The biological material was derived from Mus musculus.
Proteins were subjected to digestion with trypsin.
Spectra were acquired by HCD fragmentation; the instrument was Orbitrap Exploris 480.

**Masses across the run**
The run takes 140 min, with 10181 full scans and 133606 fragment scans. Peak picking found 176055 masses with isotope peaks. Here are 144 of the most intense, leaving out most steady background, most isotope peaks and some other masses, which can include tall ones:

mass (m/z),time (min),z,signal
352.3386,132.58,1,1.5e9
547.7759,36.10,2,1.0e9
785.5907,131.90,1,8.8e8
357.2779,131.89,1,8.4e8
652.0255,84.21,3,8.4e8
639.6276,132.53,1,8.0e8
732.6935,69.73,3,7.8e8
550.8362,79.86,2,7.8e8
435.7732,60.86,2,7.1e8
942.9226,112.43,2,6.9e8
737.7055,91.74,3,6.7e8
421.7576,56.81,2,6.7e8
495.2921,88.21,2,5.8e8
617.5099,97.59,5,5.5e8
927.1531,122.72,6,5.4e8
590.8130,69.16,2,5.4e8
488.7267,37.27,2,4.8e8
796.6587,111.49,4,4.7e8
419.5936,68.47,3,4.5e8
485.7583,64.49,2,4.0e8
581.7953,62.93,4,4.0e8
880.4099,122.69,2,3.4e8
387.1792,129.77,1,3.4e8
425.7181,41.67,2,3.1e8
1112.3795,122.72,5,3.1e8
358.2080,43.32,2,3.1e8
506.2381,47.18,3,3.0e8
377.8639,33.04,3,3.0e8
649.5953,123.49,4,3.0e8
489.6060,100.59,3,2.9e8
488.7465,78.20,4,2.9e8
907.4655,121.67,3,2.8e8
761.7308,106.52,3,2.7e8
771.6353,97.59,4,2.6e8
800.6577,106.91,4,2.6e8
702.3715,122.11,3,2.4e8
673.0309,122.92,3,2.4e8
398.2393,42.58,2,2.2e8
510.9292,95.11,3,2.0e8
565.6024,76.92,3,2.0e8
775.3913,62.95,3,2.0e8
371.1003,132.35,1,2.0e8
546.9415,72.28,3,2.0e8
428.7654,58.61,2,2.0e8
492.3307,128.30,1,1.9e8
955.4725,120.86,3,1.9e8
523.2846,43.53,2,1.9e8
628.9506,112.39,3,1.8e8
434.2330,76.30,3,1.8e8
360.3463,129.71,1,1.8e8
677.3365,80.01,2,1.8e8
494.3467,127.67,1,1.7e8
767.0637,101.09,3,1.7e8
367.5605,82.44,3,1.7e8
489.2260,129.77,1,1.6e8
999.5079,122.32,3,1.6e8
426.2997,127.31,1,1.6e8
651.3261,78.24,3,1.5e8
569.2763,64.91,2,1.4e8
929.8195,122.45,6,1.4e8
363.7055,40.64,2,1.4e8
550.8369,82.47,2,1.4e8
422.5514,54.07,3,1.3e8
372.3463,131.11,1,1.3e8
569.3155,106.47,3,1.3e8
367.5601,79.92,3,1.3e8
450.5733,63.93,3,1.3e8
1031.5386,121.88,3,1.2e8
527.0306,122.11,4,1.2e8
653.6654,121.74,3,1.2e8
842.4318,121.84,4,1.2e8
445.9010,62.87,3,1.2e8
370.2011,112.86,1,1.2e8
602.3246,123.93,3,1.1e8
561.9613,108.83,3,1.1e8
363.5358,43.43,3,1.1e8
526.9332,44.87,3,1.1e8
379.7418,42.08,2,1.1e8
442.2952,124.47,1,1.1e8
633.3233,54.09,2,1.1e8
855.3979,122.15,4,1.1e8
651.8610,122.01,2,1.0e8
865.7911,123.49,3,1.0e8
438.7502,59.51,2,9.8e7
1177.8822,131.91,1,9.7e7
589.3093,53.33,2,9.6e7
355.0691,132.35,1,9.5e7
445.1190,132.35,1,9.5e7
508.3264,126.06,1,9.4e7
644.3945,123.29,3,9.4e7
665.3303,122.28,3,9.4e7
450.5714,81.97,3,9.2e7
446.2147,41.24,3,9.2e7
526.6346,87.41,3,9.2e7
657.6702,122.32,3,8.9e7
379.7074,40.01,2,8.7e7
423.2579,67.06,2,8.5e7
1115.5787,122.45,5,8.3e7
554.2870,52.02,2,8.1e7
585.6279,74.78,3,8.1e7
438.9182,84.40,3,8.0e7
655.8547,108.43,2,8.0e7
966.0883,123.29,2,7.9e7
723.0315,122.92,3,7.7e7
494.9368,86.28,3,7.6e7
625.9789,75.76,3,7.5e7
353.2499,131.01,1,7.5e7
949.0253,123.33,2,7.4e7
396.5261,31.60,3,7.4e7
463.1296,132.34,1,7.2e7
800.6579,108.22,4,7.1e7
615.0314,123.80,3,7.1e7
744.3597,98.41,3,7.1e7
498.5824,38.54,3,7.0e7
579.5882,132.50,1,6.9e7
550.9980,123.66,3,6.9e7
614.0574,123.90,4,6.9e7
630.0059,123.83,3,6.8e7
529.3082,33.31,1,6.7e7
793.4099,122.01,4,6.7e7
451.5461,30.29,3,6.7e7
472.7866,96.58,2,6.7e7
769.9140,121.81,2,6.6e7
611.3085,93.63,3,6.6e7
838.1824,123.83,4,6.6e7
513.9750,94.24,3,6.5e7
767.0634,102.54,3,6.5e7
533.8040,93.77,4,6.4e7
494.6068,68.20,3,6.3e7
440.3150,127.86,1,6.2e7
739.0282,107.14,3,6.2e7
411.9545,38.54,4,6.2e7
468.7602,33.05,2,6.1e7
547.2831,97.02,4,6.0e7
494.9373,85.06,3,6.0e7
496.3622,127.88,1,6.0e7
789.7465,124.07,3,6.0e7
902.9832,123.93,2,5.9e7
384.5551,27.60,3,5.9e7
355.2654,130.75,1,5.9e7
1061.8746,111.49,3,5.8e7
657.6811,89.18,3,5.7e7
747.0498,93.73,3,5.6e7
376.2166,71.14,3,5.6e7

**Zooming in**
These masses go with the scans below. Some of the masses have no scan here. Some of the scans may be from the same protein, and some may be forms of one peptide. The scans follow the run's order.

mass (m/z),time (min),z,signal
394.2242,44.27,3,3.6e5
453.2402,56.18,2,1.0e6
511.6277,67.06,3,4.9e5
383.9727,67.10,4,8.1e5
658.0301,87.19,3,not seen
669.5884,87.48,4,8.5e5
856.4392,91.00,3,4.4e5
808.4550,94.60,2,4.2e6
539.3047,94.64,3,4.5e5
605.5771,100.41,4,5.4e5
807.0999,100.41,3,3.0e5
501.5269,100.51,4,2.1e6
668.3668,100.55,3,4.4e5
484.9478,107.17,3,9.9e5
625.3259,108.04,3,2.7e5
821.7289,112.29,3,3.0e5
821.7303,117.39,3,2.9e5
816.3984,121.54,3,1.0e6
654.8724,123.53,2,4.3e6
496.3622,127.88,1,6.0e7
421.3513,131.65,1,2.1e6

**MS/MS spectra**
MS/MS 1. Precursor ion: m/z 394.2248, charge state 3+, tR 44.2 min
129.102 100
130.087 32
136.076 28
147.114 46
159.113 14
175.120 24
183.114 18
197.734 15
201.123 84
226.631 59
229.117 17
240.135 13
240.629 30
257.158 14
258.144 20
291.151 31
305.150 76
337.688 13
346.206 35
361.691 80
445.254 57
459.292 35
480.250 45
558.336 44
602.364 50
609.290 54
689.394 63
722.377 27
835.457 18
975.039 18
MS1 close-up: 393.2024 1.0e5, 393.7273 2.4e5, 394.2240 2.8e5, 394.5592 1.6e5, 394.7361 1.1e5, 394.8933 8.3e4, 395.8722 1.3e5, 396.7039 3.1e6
Rank 1: RWHELLAQK - 99%
Annotation:
129.102 100 y1-H2O
130.087 32 y1-NH3
136.076 28 unassigned
147.114 46 y1
159.113 14 unassigned
175.120 24 unassigned
183.114 18 unassigned
197.734 15 unassigned
201.123 84 unassigned
226.631 59 unassigned
229.117 17 unassigned
240.135 13 unassigned
240.629 30 b3++
257.158 14 unassigned
258.144 20 y2-NH3
291.151 31 unassigned
305.150 76 b4++
337.688 13 unassigned
346.206 35 y3
361.691 80 b5++
445.254 57 unassigned
459.292 35 y4
480.250 45 b3
558.336 44 unassigned
602.364 50 unassigned
609.290 54 b4
689.394 63 unassigned
722.377 27 b5
835.457 18 b6
975.039 18 unassigned

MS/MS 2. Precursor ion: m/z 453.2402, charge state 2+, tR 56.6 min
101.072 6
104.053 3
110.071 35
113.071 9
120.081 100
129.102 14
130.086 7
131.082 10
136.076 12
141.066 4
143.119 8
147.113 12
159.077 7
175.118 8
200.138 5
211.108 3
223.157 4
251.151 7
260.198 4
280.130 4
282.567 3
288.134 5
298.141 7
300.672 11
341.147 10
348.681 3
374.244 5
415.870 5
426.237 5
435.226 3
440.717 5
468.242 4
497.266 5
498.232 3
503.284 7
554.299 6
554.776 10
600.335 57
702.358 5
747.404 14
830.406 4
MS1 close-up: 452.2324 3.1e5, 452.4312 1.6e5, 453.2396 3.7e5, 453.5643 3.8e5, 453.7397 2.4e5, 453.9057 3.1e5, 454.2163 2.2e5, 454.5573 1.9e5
Rank 1: GTFPENLK - 99%
Annotation:
101.072 6 unassigned
104.053 3 unassigned
110.071 35 unassigned
113.071 9 unassigned
120.081 100 F immonium
129.102 14 y1-H2O
130.086 7 y1-NH3
131.082 10 a2
136.076 12 unassigned
141.066 4 b2-H2O
143.119 8 unassigned
147.113 12 y1
159.077 7 b2
175.118 8 unassigned
200.138 5 unassigned
211.108 3 unassigned
223.157 4 unassigned
251.151 7 unassigned
260.198 4 y2
280.130 4 unassigned
282.567 3 unassigned
288.134 5 b3-H2O
298.141 7 unassigned
300.672 11 y5++
341.147 10 PEN internal
348.681 3 unassigned
374.244 5 y3
415.870 5 unassigned
426.237 5 unassigned
435.226 3 unassigned
440.717 5 unassigned
468.242 4 unassigned
497.266 5 unassigned
498.232 3 unassigned
503.284 7 y4
554.299 6 unassigned
554.776 10 unassigned
600.335 57 y5
702.358 5 unassigned
747.404 14 y6
830.406 4 unassigned

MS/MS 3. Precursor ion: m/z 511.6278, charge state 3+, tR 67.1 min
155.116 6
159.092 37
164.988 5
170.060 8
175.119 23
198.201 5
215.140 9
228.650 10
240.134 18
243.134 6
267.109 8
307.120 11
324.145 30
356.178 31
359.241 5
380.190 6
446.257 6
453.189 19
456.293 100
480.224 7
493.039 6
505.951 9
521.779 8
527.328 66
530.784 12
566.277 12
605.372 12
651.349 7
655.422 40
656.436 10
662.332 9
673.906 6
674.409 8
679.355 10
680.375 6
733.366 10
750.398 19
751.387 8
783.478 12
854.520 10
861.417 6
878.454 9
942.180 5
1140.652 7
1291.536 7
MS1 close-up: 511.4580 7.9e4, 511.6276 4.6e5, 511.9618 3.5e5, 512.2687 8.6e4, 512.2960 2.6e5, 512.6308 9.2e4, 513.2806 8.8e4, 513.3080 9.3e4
Rank 1: WHELLAQKAPALR - 99%
Annotation:
155.116 6 unassigned
159.092 37 W immonium
164.988 5 unassigned
170.060 8 unassigned
175.119 23 y1
198.201 5 unassigned
215.140 9 EL-CO internal
228.650 10 y4++
240.134 18 APA internal
243.134 6 EL internal
267.109 8 HE internal
307.120 11 unassigned
324.145 30 b2
356.178 31 unassigned
359.241 5 y3
380.190 6 HEL internal
446.257 6 unassigned
453.189 19 b3
456.293 100 y4
480.224 7 unassigned
493.039 6 unassigned
505.951 9 parent-NH3+++
521.779 8 unassigned
527.328 66 y5
530.784 12 b9-NH3++
566.277 12 b4
605.372 12 y11++
651.349 7 unassigned
655.422 40 y6
656.436 10 unassigned
662.332 9 unassigned
673.906 6 y12++
674.409 8 y12++ 13C
679.355 10 b5
680.375 6 unassigned
733.366 10 unassigned
750.398 19 b6
751.387 8 unassigned
783.478 12 y7
854.520 10 y8
861.417 6 b7-NH3
878.454 9 b7
942.180 5 unassigned
1140.652 7 unassigned
1291.536 7 unassigned

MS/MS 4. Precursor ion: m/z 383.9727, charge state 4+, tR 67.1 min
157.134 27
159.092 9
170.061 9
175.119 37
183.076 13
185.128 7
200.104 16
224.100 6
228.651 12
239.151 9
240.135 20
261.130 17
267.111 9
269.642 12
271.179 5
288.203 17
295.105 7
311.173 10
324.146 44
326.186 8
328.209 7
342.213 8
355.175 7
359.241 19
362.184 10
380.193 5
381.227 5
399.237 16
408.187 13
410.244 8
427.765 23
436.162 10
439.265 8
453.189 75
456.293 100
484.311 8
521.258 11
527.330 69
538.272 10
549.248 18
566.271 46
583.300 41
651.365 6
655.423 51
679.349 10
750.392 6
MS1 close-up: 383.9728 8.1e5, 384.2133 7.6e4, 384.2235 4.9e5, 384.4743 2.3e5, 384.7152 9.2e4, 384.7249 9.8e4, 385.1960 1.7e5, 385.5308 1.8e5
The same neutral mass as scan 3, at another charge and at about the same time. The peaks in common include scan 3's b4, b6, y1, y3, y4, y4++, y5 and y6.
Rank 1: WHELLAQKAPALR - 99%
Annotation:
157.134 27 LA-CO internal
159.092 9 W immonium
170.061 9 unassigned
175.119 37 y1
183.076 13 unassigned
185.128 7 LA internal
200.104 16 AQ internal
224.100 6 unassigned
228.651 12 y4++
239.151 9 unassigned
240.135 20 APA internal
261.130 17 unassigned
267.111 9 HE internal
269.642 12 unassigned
271.179 5 y2-NH3
288.203 17 y2
295.105 7 unassigned
311.173 10 unassigned
324.146 44 b2
326.186 8 unassigned
328.209 7 unassigned
342.213 8 y3-NH3
355.175 7 unassigned
359.241 19 y3
362.184 10 HEL-H2O internal
380.193 5 HEL internal
381.227 5 unassigned
399.237 16 AQKA internal
408.187 13 unassigned
410.244 8 unassigned
427.765 23 y8++
436.162 10 unassigned
439.265 8 y4-NH3
453.189 75 b3
456.293 100 y4
484.311 8 y9++
521.258 11 unassigned
527.330 69 y5
538.272 10 unassigned
549.248 18 unassigned
566.271 46 b4
583.300 41 unassigned
651.365 6 unassigned
655.423 51 y6
679.349 10 unassigned
750.392 6 b6

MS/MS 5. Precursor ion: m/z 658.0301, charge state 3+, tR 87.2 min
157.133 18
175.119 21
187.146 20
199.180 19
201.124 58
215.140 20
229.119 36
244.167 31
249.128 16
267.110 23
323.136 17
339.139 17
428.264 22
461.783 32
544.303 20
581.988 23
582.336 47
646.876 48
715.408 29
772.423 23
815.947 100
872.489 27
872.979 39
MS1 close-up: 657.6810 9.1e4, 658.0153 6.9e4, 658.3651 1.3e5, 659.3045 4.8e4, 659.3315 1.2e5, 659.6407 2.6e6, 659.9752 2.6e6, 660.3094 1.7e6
Rank 1: DLISNHEQLPILGNRPR - 90%
Annotation:
157.133 18 unassigned
175.119 21 y1
187.146 20 unassigned
199.180 19 unassigned
201.124 58 a2
215.140 20 unassigned
229.119 36 b2
244.167 31 unassigned
249.128 16 unassigned
267.110 23 HE internal
323.136 17 unassigned
339.139 17 SNH internal
428.264 22 unassigned
461.783 32 y8++
544.303 20 unassigned
581.988 23 unassigned
582.336 47 unassigned
646.876 48 y11++
715.408 29 y12++
772.423 23 y13++
815.947 100 y14++
872.489 27 y15++
872.979 39 unassigned

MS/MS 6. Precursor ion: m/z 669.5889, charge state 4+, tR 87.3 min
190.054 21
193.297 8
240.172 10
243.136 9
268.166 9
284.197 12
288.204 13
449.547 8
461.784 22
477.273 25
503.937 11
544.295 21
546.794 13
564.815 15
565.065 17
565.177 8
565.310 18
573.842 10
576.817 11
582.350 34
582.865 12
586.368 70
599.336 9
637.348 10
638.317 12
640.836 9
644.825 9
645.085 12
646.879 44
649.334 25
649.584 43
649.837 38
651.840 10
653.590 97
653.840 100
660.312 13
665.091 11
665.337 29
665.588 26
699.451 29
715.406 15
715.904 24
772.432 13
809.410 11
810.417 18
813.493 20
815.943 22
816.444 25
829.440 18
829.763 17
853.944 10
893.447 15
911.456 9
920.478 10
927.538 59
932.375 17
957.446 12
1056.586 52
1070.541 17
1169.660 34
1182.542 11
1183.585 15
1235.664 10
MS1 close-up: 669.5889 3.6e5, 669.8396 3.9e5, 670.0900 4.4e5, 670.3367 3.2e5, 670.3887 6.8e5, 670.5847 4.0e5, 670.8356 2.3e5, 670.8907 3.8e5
Compared with scan 5, the neutral mass is about 703.26 Da heavier. Shared peaks include that scan's y8++, y11++, y12++, y13++ and y14++. Shifted by that mass: scan 5's b2 to 932.38 (b7 here).
Rank 1: [Acetyl]-M[Oxidation]DDQRDLISNHEQLPILGNRPR - 90%
Annotation:
190.054 21 b1
193.297 8 unassigned
240.172 10 unassigned
243.136 9 unassigned
268.166 9 unassigned
284.197 12 unassigned
288.204 13 unassigned
449.547 8 unassigned
461.784 22 y8++
477.273 25 y12+++
503.937 11 unassigned
544.295 21 y14+++
546.794 13 unassigned
564.815 15 y19++++
565.065 17 y19++++ 13C
565.177 8 unassigned
565.310 18 unassigned
573.842 10 y10-NH3++
576.817 11 unassigned
582.350 34 y10++
582.865 12 unassigned
586.368 70 unassigned
599.336 9 y5
637.348 10 unassigned
638.317 12 unassigned
640.836 9 unassigned
644.825 9 unassigned
645.085 12 unassigned
646.879 44 y11++
649.334 25 unassigned
649.584 43 unassigned
649.837 38 unassigned
651.840 10 unassigned
653.590 97 parent-CH4SO++++
653.840 100 parent-CH4SO++++ 13C
660.312 13 unassigned
665.091 11 parent-H2O++++
665.337 29 parent-NH3++++
665.588 26 parent-NH3++++ 13C
699.451 29 unassigned
715.406 15 y12++
715.904 24 y12++ 13C
772.432 13 y13++
809.410 11 unassigned
810.417 18 unassigned
813.493 20 unassigned
815.943 22 y14++
816.444 25 y14++ 13C
829.440 18 y21+++
829.763 17 unassigned
853.944 10 unassigned
893.447 15 unassigned
911.456 9 unassigned
920.478 10 unassigned
927.538 59 unassigned
932.375 17 b7
957.446 12 unassigned
1056.586 52 unassigned
1070.541 17 unassigned
1169.660 34 unassigned
1182.542 11 b10-CH4SO
1183.585 15 unassigned
1235.664 10 unassigned
Probable second peptide in the scan: AVLENNLGAAVLR, 2+, precursor 670.39. Ions: b3 284.20, y2 288.20, y6 586.37, y7 699.45, y8 813.49, y9 927.54, y10 1056.59, y11 1169.66

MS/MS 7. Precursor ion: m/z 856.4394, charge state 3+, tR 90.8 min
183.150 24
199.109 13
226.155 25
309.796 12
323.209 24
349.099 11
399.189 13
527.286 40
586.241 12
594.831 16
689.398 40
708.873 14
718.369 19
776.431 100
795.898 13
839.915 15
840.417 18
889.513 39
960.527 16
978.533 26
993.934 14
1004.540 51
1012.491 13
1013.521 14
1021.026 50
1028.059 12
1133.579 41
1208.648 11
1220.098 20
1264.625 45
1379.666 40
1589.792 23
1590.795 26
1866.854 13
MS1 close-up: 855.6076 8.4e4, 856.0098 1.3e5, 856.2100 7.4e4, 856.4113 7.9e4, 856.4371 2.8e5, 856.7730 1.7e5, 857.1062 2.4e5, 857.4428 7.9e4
Rank 1: KPTEAPPKEPLDMEDLSSGLGVTR - 90%
Annotation:
183.150 24 unassigned
199.109 13 PT internal
226.155 25 b2
309.796 12 unassigned
323.209 24 PPK internal
349.099 11 unassigned
399.189 13 PTEA internal
527.286 40 b5
586.241 12 unassigned
594.831 16 b11++
689.398 40 y7
708.873 14 b13-H2O++
718.369 19 unassigned
776.431 100 y8
795.898 13 unassigned
839.915 15 b15++
840.417 18 b15++ 13C
889.513 39 y9
960.527 16 b9-H2O
978.533 26 b9
993.934 14 unassigned
1004.540 51 y10
1012.491 13 unassigned
1013.521 14 unassigned
1021.026 50 y19++
1028.059 12 unassigned
1133.579 41 y11
1208.648 11 unassigned
1220.098 20 y23++
1264.625 45 y12
1379.666 40 y13
1589.792 23 y15
1590.795 26 y15 13C
1866.854 13 unassigned

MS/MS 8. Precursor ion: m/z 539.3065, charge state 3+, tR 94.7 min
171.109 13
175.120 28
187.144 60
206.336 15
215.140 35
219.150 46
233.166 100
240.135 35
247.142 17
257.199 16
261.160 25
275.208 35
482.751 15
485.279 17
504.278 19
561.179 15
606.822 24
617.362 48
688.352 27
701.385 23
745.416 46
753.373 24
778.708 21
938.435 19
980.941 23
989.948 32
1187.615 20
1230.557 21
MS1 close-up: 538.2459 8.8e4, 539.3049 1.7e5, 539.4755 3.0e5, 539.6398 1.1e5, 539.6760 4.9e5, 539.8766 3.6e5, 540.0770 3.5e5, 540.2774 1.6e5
Rank 1: LTITSQNLQLESLR - 90%
Annotation:
171.109 13 unassigned
175.120 28 y1
187.144 60 a2
206.336 15 unassigned
215.140 35 b2
219.150 46 unassigned
233.166 100 unassigned
240.135 35 unassigned
247.142 17 unassigned
257.199 16 unassigned
261.160 25 unassigned
275.208 35 unassigned
482.751 15 unassigned
485.279 17 unassigned
504.278 19 y4
561.179 15 unassigned
606.822 24 unassigned
617.362 48 y5
688.352 27 unassigned
701.385 23 y12++
745.416 46 y6
753.373 24 unassigned
778.708 21 unassigned
938.435 19 unassigned
980.941 23 unassigned
989.948 32 unassigned
1187.615 20 y10
1230.557 21 unassigned

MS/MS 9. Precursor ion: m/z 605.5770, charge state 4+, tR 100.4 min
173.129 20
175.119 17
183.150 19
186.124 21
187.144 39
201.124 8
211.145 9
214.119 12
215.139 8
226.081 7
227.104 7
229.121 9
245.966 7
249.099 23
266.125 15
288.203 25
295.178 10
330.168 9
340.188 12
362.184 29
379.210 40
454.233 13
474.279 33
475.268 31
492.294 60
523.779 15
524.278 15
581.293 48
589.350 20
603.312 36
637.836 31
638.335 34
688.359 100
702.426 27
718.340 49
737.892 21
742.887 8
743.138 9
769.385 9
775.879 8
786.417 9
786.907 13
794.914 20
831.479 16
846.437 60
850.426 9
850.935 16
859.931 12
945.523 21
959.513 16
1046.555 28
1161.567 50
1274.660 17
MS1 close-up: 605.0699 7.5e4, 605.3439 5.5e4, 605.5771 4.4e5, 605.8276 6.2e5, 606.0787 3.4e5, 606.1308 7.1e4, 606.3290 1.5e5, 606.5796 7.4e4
Rank 1: QHIIPLENVTIDSIKDEGELR - 99%
Annotation:
173.129 20 VT-CO internal
175.119 17 y1
183.150 19 IP-CO internal
186.124 21 NV-CO internal
187.144 39 TI-CO internal
201.124 8 VT internal
211.145 9 IP internal
214.119 12 NV internal
215.139 8 TI internal
226.081 7 unassigned
227.104 7 unassigned
229.121 9 y4-NH3++
245.966 7 unassigned
249.099 23 b2-NH3
266.125 15 b2
288.203 25 y2
295.178 10 b5++
330.168 9 TID internal
340.188 12 PLE internal
362.184 29 b3-NH3
379.210 40 b3
454.233 13 PLEN internal
474.279 33 b4-H2O
475.268 31 b4-NH3
492.294 60 b4
523.779 15 y9++
524.278 15 y9++ 13C
581.293 48 y10++
589.350 20 b5
603.312 36 y5
637.836 31 y11++
638.335 34 y11++ 13C
688.359 100 y12++
702.426 27 b6
718.340 49 y6
737.892 21 y13++
742.887 8 unassigned
743.138 9 unassigned
769.385 9 unassigned
775.879 8 unassigned
786.417 9 unassigned
786.907 13 unassigned
794.914 20 y14++
831.479 16 b7
846.437 60 y7
850.426 9 y15-H2O++
850.935 16 y15-NH3++
859.931 12 unassigned
945.523 21 b8
959.513 16 y8
1046.555 28 y9
1161.567 50 y10
1274.660 17 y11

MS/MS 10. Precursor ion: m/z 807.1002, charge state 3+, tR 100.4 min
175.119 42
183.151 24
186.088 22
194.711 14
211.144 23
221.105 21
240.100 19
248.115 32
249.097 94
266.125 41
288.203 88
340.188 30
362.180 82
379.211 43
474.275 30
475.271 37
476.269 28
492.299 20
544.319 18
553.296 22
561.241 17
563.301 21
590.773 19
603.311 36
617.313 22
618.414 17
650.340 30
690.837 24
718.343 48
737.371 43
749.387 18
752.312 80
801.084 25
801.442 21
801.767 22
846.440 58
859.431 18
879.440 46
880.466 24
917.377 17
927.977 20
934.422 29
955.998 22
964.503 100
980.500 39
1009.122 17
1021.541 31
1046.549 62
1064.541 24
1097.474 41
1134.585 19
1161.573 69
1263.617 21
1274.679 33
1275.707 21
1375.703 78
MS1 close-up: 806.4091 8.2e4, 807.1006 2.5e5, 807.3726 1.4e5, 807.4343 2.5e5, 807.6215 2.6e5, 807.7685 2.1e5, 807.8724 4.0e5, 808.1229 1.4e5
Same neutral mass as scan 9, in a different charge state and at about the same time. Shared peaks include scan 9's y1, y2, y5, y6, y7, y9, y10 and y11.
Rank 1: QHIIPLENVTIDSIKDEGELR - 99%
Annotation:
175.119 42 y1
183.151 24 IP-CO internal
186.088 22 unassigned
194.711 14 unassigned
211.144 23 IP internal
221.105 21 unassigned
240.100 19 unassigned
248.115 32 b2-H2O
249.097 94 b2-NH3
266.125 41 b2
288.203 88 y2
340.188 30 PLE internal
362.180 82 b3-NH3
379.211 43 b3
474.275 30 y4
475.271 37 b4-NH3
476.269 28 unassigned
492.299 20 b4
544.319 18 unassigned
553.296 22 PLENV internal
561.241 17 unassigned
563.301 21 unassigned
590.773 19 unassigned
603.311 36 y5
617.313 22 unassigned
618.414 17 unassigned
650.340 30 unassigned
690.837 24 unassigned
718.343 48 y6
737.371 43 unassigned
749.387 18 unassigned
752.312 80 unassigned
801.084 25 parent-H2O+++
801.442 21 unassigned
801.767 22 unassigned
846.440 58 y7
859.431 18 y15++
879.440 46 unassigned
880.466 24 unassigned
917.377 17 unassigned
927.977 20 unassigned
934.422 29 unassigned
955.998 22 y17-NH3++
964.503 100 y17++
980.500 39 unassigned
1009.122 17 unassigned
1021.541 31 unassigned
1046.549 62 y9
1064.541 24 unassigned
1097.474 41 unassigned
1134.585 19 unassigned
1161.573 69 y10
1263.617 21 unassigned
1274.679 33 y11
1275.707 21 unassigned
1375.703 78 y12

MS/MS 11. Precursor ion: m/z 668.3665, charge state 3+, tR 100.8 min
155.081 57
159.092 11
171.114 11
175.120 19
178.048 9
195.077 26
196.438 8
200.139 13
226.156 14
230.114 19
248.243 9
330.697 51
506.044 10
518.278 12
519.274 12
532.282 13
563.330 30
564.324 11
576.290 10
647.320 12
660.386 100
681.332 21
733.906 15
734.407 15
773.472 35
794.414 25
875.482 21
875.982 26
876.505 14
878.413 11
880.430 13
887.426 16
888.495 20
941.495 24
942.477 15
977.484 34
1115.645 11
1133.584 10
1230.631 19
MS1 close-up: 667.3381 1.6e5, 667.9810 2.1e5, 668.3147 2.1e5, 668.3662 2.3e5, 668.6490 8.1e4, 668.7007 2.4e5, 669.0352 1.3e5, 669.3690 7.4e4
Rank 1: GPVPWHTINLDLPPYKR - 99%
Annotation:
155.081 57 b2
159.092 11 W immonium
171.114 11 unassigned
175.120 19 y1
178.048 9 unassigned
195.077 26 unassigned
196.438 8 unassigned
200.139 13 unassigned
226.156 14 a3
230.114 19 unassigned
248.243 9 unassigned
330.697 51 y5++
506.044 10 unassigned
518.278 12 unassigned
519.274 12 b5-H2O
532.282 13 unassigned
563.330 30 y4
564.324 11 unassigned
576.290 10 unassigned
647.320 12 unassigned
660.386 100 y5
681.332 21 unassigned
733.906 15 y12++
734.407 15 y12++ 13C
773.472 35 y6
794.414 25 unassigned
875.482 21 y14++
875.982 26 y14++ 13C
876.505 14 unassigned
878.413 11 unassigned
880.430 13 unassigned
887.426 16 unassigned
888.495 20 y7
941.495 24 unassigned
942.477 15 unassigned
977.484 34 unassigned
1115.645 11 unassigned
1133.584 10 unassigned
1230.631 19 b11

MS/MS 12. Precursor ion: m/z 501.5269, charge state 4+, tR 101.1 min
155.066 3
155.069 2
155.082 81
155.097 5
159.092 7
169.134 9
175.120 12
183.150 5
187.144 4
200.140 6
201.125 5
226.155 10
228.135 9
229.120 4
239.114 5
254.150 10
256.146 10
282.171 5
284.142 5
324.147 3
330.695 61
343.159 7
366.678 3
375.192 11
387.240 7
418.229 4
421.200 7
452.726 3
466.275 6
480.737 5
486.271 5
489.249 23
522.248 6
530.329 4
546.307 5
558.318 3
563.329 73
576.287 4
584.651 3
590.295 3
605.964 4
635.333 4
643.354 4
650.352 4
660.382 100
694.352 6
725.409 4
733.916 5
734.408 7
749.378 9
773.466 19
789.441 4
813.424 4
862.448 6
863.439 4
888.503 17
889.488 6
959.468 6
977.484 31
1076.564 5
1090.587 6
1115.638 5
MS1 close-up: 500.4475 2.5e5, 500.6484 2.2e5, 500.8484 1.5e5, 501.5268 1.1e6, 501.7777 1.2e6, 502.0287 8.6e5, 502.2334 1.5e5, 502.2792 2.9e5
Same neutral mass as scan 11, in a different charge state and at about the same time. Shared peaks include scan 11's b2, y1, y4, y5, y5++, y6, y7 and y12++.
Rank 1: GPVPWHTINLDLPPYKR - 99%
Annotation:
155.066 3 unassigned
155.069 2 unassigned
155.082 81 b2
155.097 5 unassigned
159.092 7 W immonium
169.134 9 unassigned
175.120 12 y1
183.150 5 unassigned
187.144 4 unassigned
200.140 6 IN-CO internal
201.125 5 LD-CO internal
226.155 10 a3
228.135 9 IN internal
229.120 4 LD internal
239.114 5 HT internal
254.150 10 b3
256.146 10 PW-CO internal
282.171 5 y4++
284.142 5 PW internal
324.147 3 WH internal
330.695 61 y5++
343.159 7 unassigned
366.678 3 unassigned
375.192 11 unassigned
387.240 7 y6++
418.229 4 unassigned
421.200 7 PWH internal
452.726 3 unassigned
466.275 6 y3
480.737 5 unassigned
486.271 5 PPYK internal
489.249 23 unassigned
522.248 6 PWHT internal
530.329 4 unassigned
546.307 5 y4-NH3
558.318 3 y9++
563.329 73 y4
576.287 4 unassigned
584.651 3 unassigned
590.295 3 unassigned
605.964 4 unassigned
635.333 4 PWHTI internal
643.354 4 y5-NH3
650.352 4 unassigned
660.382 100 y5
694.352 6 unassigned
725.409 4 y12-NH3++
733.916 5 y12++
734.408 7 unassigned
749.378 9 PWHTIN internal
773.466 19 y6
789.441 4 unassigned
813.424 4 unassigned
862.448 6 unassigned
863.439 4 unassigned
888.503 17 y7
889.488 6 unassigned
959.468 6 unassigned
977.484 31 unassigned
1076.564 5 unassigned
1090.587 6 unassigned
1115.638 5 y9

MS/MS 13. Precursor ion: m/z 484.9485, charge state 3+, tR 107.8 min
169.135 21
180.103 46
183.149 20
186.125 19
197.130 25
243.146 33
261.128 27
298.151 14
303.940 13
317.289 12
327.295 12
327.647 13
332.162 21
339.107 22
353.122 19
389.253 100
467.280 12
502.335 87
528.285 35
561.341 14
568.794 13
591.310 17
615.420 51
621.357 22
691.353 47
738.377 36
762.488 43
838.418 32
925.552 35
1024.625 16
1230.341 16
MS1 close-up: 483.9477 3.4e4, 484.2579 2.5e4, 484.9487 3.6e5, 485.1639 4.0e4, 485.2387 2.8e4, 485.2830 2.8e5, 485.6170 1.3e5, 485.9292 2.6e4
Rank 1: IM[Oxidation]APVYFILGGKK - 99%
Annotation:
169.135 21 unassigned
180.103 46 unassigned
183.149 20 unassigned
186.125 19 GK internal
197.130 25 b2-CH4SO
243.146 33 GGK internal
261.128 27 b2
298.151 14 unassigned
303.940 13 unassigned
317.289 12 unassigned
327.295 12 unassigned
327.647 13 unassigned
332.162 21 b3
339.107 22 unassigned
353.122 19 unassigned
389.253 100 y4
467.280 12 unassigned
502.335 87 y5
528.285 35 b5
561.341 14 y10++
568.794 13 unassigned
591.310 17 unassigned
615.420 51 y6
621.357 22 unassigned
691.353 47 b6
738.377 36 unassigned
762.488 43 y7
838.418 32 b7
925.552 35 y8
1024.625 16 y9
1230.341 16 unassigned

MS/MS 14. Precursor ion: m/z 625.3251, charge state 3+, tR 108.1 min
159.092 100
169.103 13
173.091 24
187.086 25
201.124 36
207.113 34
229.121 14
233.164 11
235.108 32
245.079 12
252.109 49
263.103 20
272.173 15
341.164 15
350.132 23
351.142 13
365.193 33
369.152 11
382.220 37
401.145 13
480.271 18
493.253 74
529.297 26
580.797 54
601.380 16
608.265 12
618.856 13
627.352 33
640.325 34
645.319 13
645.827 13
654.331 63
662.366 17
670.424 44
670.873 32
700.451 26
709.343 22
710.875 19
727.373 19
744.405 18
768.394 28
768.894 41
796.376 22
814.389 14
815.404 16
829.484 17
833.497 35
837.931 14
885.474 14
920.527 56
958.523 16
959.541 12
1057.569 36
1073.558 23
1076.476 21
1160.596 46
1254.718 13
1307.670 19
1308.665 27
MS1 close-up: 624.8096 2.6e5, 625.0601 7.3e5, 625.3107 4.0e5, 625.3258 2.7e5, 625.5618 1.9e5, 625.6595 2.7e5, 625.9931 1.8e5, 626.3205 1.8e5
Rank 1: EAWFSPVHSYPLLATR - 90%
Annotation:
159.092 100 W immonium
169.103 13 unassigned
173.091 24 a2
187.086 25 unassigned
201.124 36 unassigned
207.113 34 unassigned
229.121 14 unassigned
233.164 11 unassigned
235.108 32 unassigned
245.079 12 unassigned
252.109 49 unassigned
263.103 20 unassigned
272.173 15 unassigned
341.164 15 unassigned
350.132 23 unassigned
351.142 13 unassigned
365.193 33 unassigned
369.152 11 b3-H2O
382.220 37 unassigned
401.145 13 unassigned
480.271 18 unassigned
493.253 74 unassigned
529.297 26 y9++
580.797 54 unassigned
601.380 16 unassigned
608.265 12 unassigned
618.856 13 unassigned
627.352 33 y11++
640.325 34 unassigned
645.319 13 unassigned
645.827 13 unassigned
654.331 63 unassigned
662.366 17 y12-NH3++
670.424 44 y6
670.873 32 y12++
700.451 26 unassigned
709.343 22 unassigned
710.875 19 unassigned
727.373 19 unassigned
744.405 18 y13++
768.394 28 unassigned
768.894 41 unassigned
796.376 22 unassigned
814.389 14 unassigned
815.404 16 unassigned
829.484 17 unassigned
833.497 35 y7
837.931 14 unassigned
885.474 14 unassigned
920.527 56 y8
958.523 16 unassigned
959.541 12 unassigned
1057.569 36 y9
1073.558 23 unassigned
1076.476 21 unassigned
1160.596 46 unassigned
1254.718 13 unassigned
1307.670 19 unassigned
1308.665 27 unassigned
Probable second peptide in the scan: HNIQFSSFDIFSDEEVRQGLK, 4+, precursor 624.81. Ions: b2 252.11, b3 365.19, b4 493.25, y5 601.38, b5 640.33, y6 700.45, b7 814.39, y9 1073.56, b9 1076.48, y10 1160.60, y11 1307.67

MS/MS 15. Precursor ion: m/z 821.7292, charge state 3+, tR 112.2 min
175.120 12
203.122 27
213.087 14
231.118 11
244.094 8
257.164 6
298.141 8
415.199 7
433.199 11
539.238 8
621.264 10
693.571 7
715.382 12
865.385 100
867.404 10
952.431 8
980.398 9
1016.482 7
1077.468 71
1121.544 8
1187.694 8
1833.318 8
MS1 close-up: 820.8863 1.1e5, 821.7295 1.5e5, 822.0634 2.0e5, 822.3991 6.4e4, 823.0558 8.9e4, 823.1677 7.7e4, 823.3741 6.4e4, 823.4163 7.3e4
Rank 1: MVDQKLPGM[Oxidation]IGSLPDPFGEEMR - 90%
Annotation:
175.120 12 y1
203.122 27 a2
213.087 14 PD internal
231.118 11 b2
244.094 8 DQ internal
257.164 6 unassigned
298.141 8 unassigned
415.199 7 LPGM[Oxidation] internal
433.199 11 y7++
539.238 8 y9++
621.264 10 y5
693.571 7 unassigned
715.382 12 b6
865.385 100 y7
867.404 10 unassigned
952.431 8 unassigned
980.398 9 y8
1016.482 7 b9
1077.468 71 y9
1121.544 8 unassigned
1187.694 8 unassigned
1833.318 8 unassigned

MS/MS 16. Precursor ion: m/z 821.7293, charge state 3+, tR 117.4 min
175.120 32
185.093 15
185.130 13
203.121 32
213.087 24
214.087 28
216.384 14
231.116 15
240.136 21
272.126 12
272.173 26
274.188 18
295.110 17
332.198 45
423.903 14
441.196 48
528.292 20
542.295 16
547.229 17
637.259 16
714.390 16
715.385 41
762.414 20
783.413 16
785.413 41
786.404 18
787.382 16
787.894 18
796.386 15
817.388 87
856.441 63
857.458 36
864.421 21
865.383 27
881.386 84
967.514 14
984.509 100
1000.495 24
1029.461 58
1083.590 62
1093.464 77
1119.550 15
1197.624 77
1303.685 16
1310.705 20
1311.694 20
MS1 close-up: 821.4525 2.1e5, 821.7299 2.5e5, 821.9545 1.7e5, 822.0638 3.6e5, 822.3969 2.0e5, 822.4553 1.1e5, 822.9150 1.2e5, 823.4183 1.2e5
The same precursor as scan 15, but 5 min later. A modification may sit on another residue here, which would move the fragments between the two sites. Recurring here: that scan's b2, b6 and y1.
Rank 1: MVDQKLPGMIGSLPDPFGEEM[Oxidation]R - 90%
Annotation:
175.120 32 y1
185.093 15 unassigned
185.130 13 unassigned
203.121 32 a2
213.087 24 unassigned
214.087 28 unassigned
216.384 14 unassigned
231.116 15 b2
240.136 21 unassigned
272.126 12 unassigned
272.173 26 unassigned
274.188 18 unassigned
295.110 17 unassigned
332.198 45 unassigned
423.903 14 unassigned
441.196 48 y7++
528.292 20 unassigned
542.295 16 unassigned
547.229 17 y9++
637.259 16 y5
714.390 16 unassigned
715.385 41 b6
762.414 20 unassigned
783.413 16 unassigned
785.413 41 unassigned
786.404 18 unassigned
787.382 16 unassigned
787.894 18 unassigned
796.386 15 unassigned
817.388 87 y7-CH4SO
856.441 63 unassigned
857.458 36 unassigned
864.421 21 unassigned
865.383 27 unassigned
881.386 84 y7
967.514 14 unassigned
984.509 100 unassigned
1000.495 24 b9
1029.461 58 y9-CH4SO
1083.590 62 unassigned
1093.464 77 y9
1119.550 15 unassigned
1197.624 77 unassigned
1303.685 16 unassigned
1310.705 20 unassigned
1311.694 20 unassigned
Probable second peptide in the scan: LAFLNVQAAEEALPR, 2+, precursor 821.45. Ions: b2 185.13, y2 272.17, b3 332.20, y7 785.41, y9 984.51, y11 1197.62, y12 1310.71

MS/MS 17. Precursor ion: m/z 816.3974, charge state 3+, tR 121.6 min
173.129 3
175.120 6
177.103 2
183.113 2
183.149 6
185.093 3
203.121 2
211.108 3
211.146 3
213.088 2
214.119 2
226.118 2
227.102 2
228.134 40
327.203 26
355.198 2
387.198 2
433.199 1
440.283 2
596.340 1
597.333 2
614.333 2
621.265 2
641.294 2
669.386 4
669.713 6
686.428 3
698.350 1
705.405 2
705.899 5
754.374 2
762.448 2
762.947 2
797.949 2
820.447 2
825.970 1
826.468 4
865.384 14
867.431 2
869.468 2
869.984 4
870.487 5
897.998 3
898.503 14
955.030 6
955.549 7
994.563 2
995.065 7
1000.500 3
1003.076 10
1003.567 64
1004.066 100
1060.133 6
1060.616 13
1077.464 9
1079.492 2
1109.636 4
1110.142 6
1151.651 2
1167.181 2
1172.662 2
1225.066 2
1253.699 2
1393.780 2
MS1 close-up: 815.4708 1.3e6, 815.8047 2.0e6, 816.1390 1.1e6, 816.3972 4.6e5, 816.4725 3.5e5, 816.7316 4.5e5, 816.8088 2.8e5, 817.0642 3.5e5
Compared with scan 15, the neutral mass is about 16.00 Da lighter. Recurring here: scan 15's y1, y5, y7, y7++ and y9. Shifted by that mass: that scan's b9 to 1000.50.
Rank 1: MVDQKLPGMIGSLPDPFGEEMR - 90%
Annotation:
173.129 3 unassigned
175.120 6 y1
177.103 2 unassigned
183.113 2 unassigned
183.149 6 unassigned
185.093 3 unassigned
203.121 2 a2
211.108 3 unassigned
211.146 3 unassigned
213.088 2 unassigned
214.119 2 unassigned
226.118 2 unassigned
227.102 2 unassigned
228.134 40 unassigned
327.203 26 unassigned
355.198 2 unassigned
387.198 2 unassigned
433.199 1 y7++
440.283 2 unassigned
596.340 1 unassigned
597.333 2 unassigned
614.333 2 unassigned
621.265 2 y5
641.294 2 unassigned
669.386 4 unassigned
669.713 6 unassigned
686.428 3 unassigned
698.350 1 b6-NH3
705.405 2 unassigned
705.899 5 unassigned
754.374 2 unassigned
762.448 2 unassigned
762.947 2 unassigned
797.949 2 unassigned
820.447 2 unassigned
825.970 1 unassigned
826.468 4 unassigned
865.384 14 y7
867.431 2 unassigned
869.468 2 b8
869.984 4 unassigned
870.487 5 unassigned
897.998 3 unassigned
898.503 14 unassigned
955.030 6 unassigned
955.549 7 unassigned
994.563 2 unassigned
995.065 7 unassigned
1000.500 3 b9
1003.076 10 unassigned
1003.567 64 unassigned
1004.066 100 unassigned
1060.133 6 unassigned
1060.616 13 unassigned
1077.464 9 y9
1079.492 2 unassigned
1109.636 4 unassigned
1110.142 6 unassigned
1151.651 2 unassigned
1167.181 2 unassigned
1172.662 2 unassigned
1225.066 2 unassigned
1253.699 2 unassigned
1393.780 2 unassigned

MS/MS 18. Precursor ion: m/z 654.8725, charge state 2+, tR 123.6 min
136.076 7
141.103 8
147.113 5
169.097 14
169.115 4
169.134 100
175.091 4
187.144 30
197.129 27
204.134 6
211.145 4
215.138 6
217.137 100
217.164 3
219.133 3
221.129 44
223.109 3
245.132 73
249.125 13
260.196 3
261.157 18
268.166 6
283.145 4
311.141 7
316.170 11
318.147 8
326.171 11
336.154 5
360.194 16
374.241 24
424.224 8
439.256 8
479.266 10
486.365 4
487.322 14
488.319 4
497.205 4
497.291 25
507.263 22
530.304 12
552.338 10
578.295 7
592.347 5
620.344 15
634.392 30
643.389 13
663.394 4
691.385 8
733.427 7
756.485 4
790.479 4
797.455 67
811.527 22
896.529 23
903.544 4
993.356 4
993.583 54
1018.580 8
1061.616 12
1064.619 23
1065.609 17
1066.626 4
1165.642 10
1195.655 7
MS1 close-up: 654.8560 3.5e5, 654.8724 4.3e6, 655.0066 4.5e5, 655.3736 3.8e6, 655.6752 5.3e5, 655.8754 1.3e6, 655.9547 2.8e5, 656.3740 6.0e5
Rank 1: IMAPVYFILGGK - 99%
Annotation:
136.076 7 Y immonium
141.103 8 AP-CO internal
147.113 5 y1
169.097 14 AP internal
169.115 4 unassigned
169.134 100 PV-CO internal
175.091 4 unassigned
187.144 30 unassigned
197.129 27 PV internal
204.134 6 y2
211.145 4 unassigned
215.138 6 unassigned
217.137 100 a2
217.164 3 unassigned
219.133 3 unassigned
221.129 44 unassigned
223.109 3 unassigned
245.132 73 b2
249.125 13 unassigned
260.196 3 unassigned
261.157 18 y3
268.166 6 APV internal
283.145 4 YF-CO internal
311.141 7 YF internal
316.170 11 b3
318.147 8 unassigned
326.171 11 unassigned
336.154 5 unassigned
360.194 16 PVY internal
374.241 24 y4
424.224 8 YFI internal
439.256 8 unassigned
479.266 10 unassigned
486.365 4 unassigned
487.322 14 y5
488.319 4 unassigned
497.205 4 unassigned
497.291 25 y9++
507.263 22 PVYF internal
530.304 12 unassigned
552.338 10 unassigned
578.295 7 unassigned
592.347 5 unassigned
620.344 15 PVYFI internal
634.392 30 y6
643.389 13 unassigned
663.394 4 unassigned
691.385 8 unassigned
733.427 7 PVYFIL internal
756.485 4 unassigned
790.479 4 unassigned
797.455 67 y7
811.527 22 unassigned
896.529 23 y8
903.544 4 unassigned
993.356 4 unassigned
993.583 54 y9
1018.580 8 unassigned
1061.616 12 unassigned
1064.619 23 y10
1065.609 17 unassigned
1066.626 4 unassigned
1165.642 10 unassigned
1195.655 7 y11

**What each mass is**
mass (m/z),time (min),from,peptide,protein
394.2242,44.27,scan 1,RWHELLAQK,Asah1
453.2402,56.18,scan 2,GTFPENLK,Cd74
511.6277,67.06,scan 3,WHELLAQKAPALR,Asah1
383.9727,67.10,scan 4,WHELLAQKAPALR,Asah1
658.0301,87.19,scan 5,DLISNHEQLPILGNRPR,Cd74
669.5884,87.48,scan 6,[Acetyl]-M[Oxidation]DDQRDLISNHEQLPILGNRPR,Cd74
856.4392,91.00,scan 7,KPTEAPPKEPLDMEDLSSGLGVTR,a variant or close relative of Cd74
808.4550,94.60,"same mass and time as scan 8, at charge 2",LTITSQNLQLESLR,Cd74
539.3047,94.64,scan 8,LTITSQNLQLESLR,Cd74
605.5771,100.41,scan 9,QHIIPLENVTIDSIKDEGELR,Plekhf2
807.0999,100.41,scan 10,QHIIPLENVTIDSIKDEGELR,Plekhf2
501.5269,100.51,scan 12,GPVPWHTINLDLPPYKR,Asah1
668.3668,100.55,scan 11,GPVPWHTINLDLPPYKR,Asah1
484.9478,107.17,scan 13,IM[Oxidation]APVYFILGGKK,Asah1
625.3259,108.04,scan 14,EAWFSPVHSYPLLATR,Sntb1
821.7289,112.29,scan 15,MVDQKLPGM[Oxidation]IGSLPDPFGEEMR,Asah1
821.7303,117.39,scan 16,MVDQKLPGMIGSLPDPFGEEM[Oxidation]R,Asah1
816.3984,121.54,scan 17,MVDQKLPGMIGSLPDPFGEEMR,Asah1
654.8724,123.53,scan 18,IMAPVYFILGGK,Asah1
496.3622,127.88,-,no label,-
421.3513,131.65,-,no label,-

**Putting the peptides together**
- Scans 1, 3, 4, 11, 12, 13, 15, 16, 17 and 18: 6 peptides of Acid ceramidase (Asah1, Q9WV54). These scans cover residues 44-73, 95-116 and 274-286 of its 394 residues.
- Scans 2, 5, 6, 7 and 8: 5 peptides of H-2 class II histocompatibility antigen gamma chain (Cd74, P04441) or of its close relatives.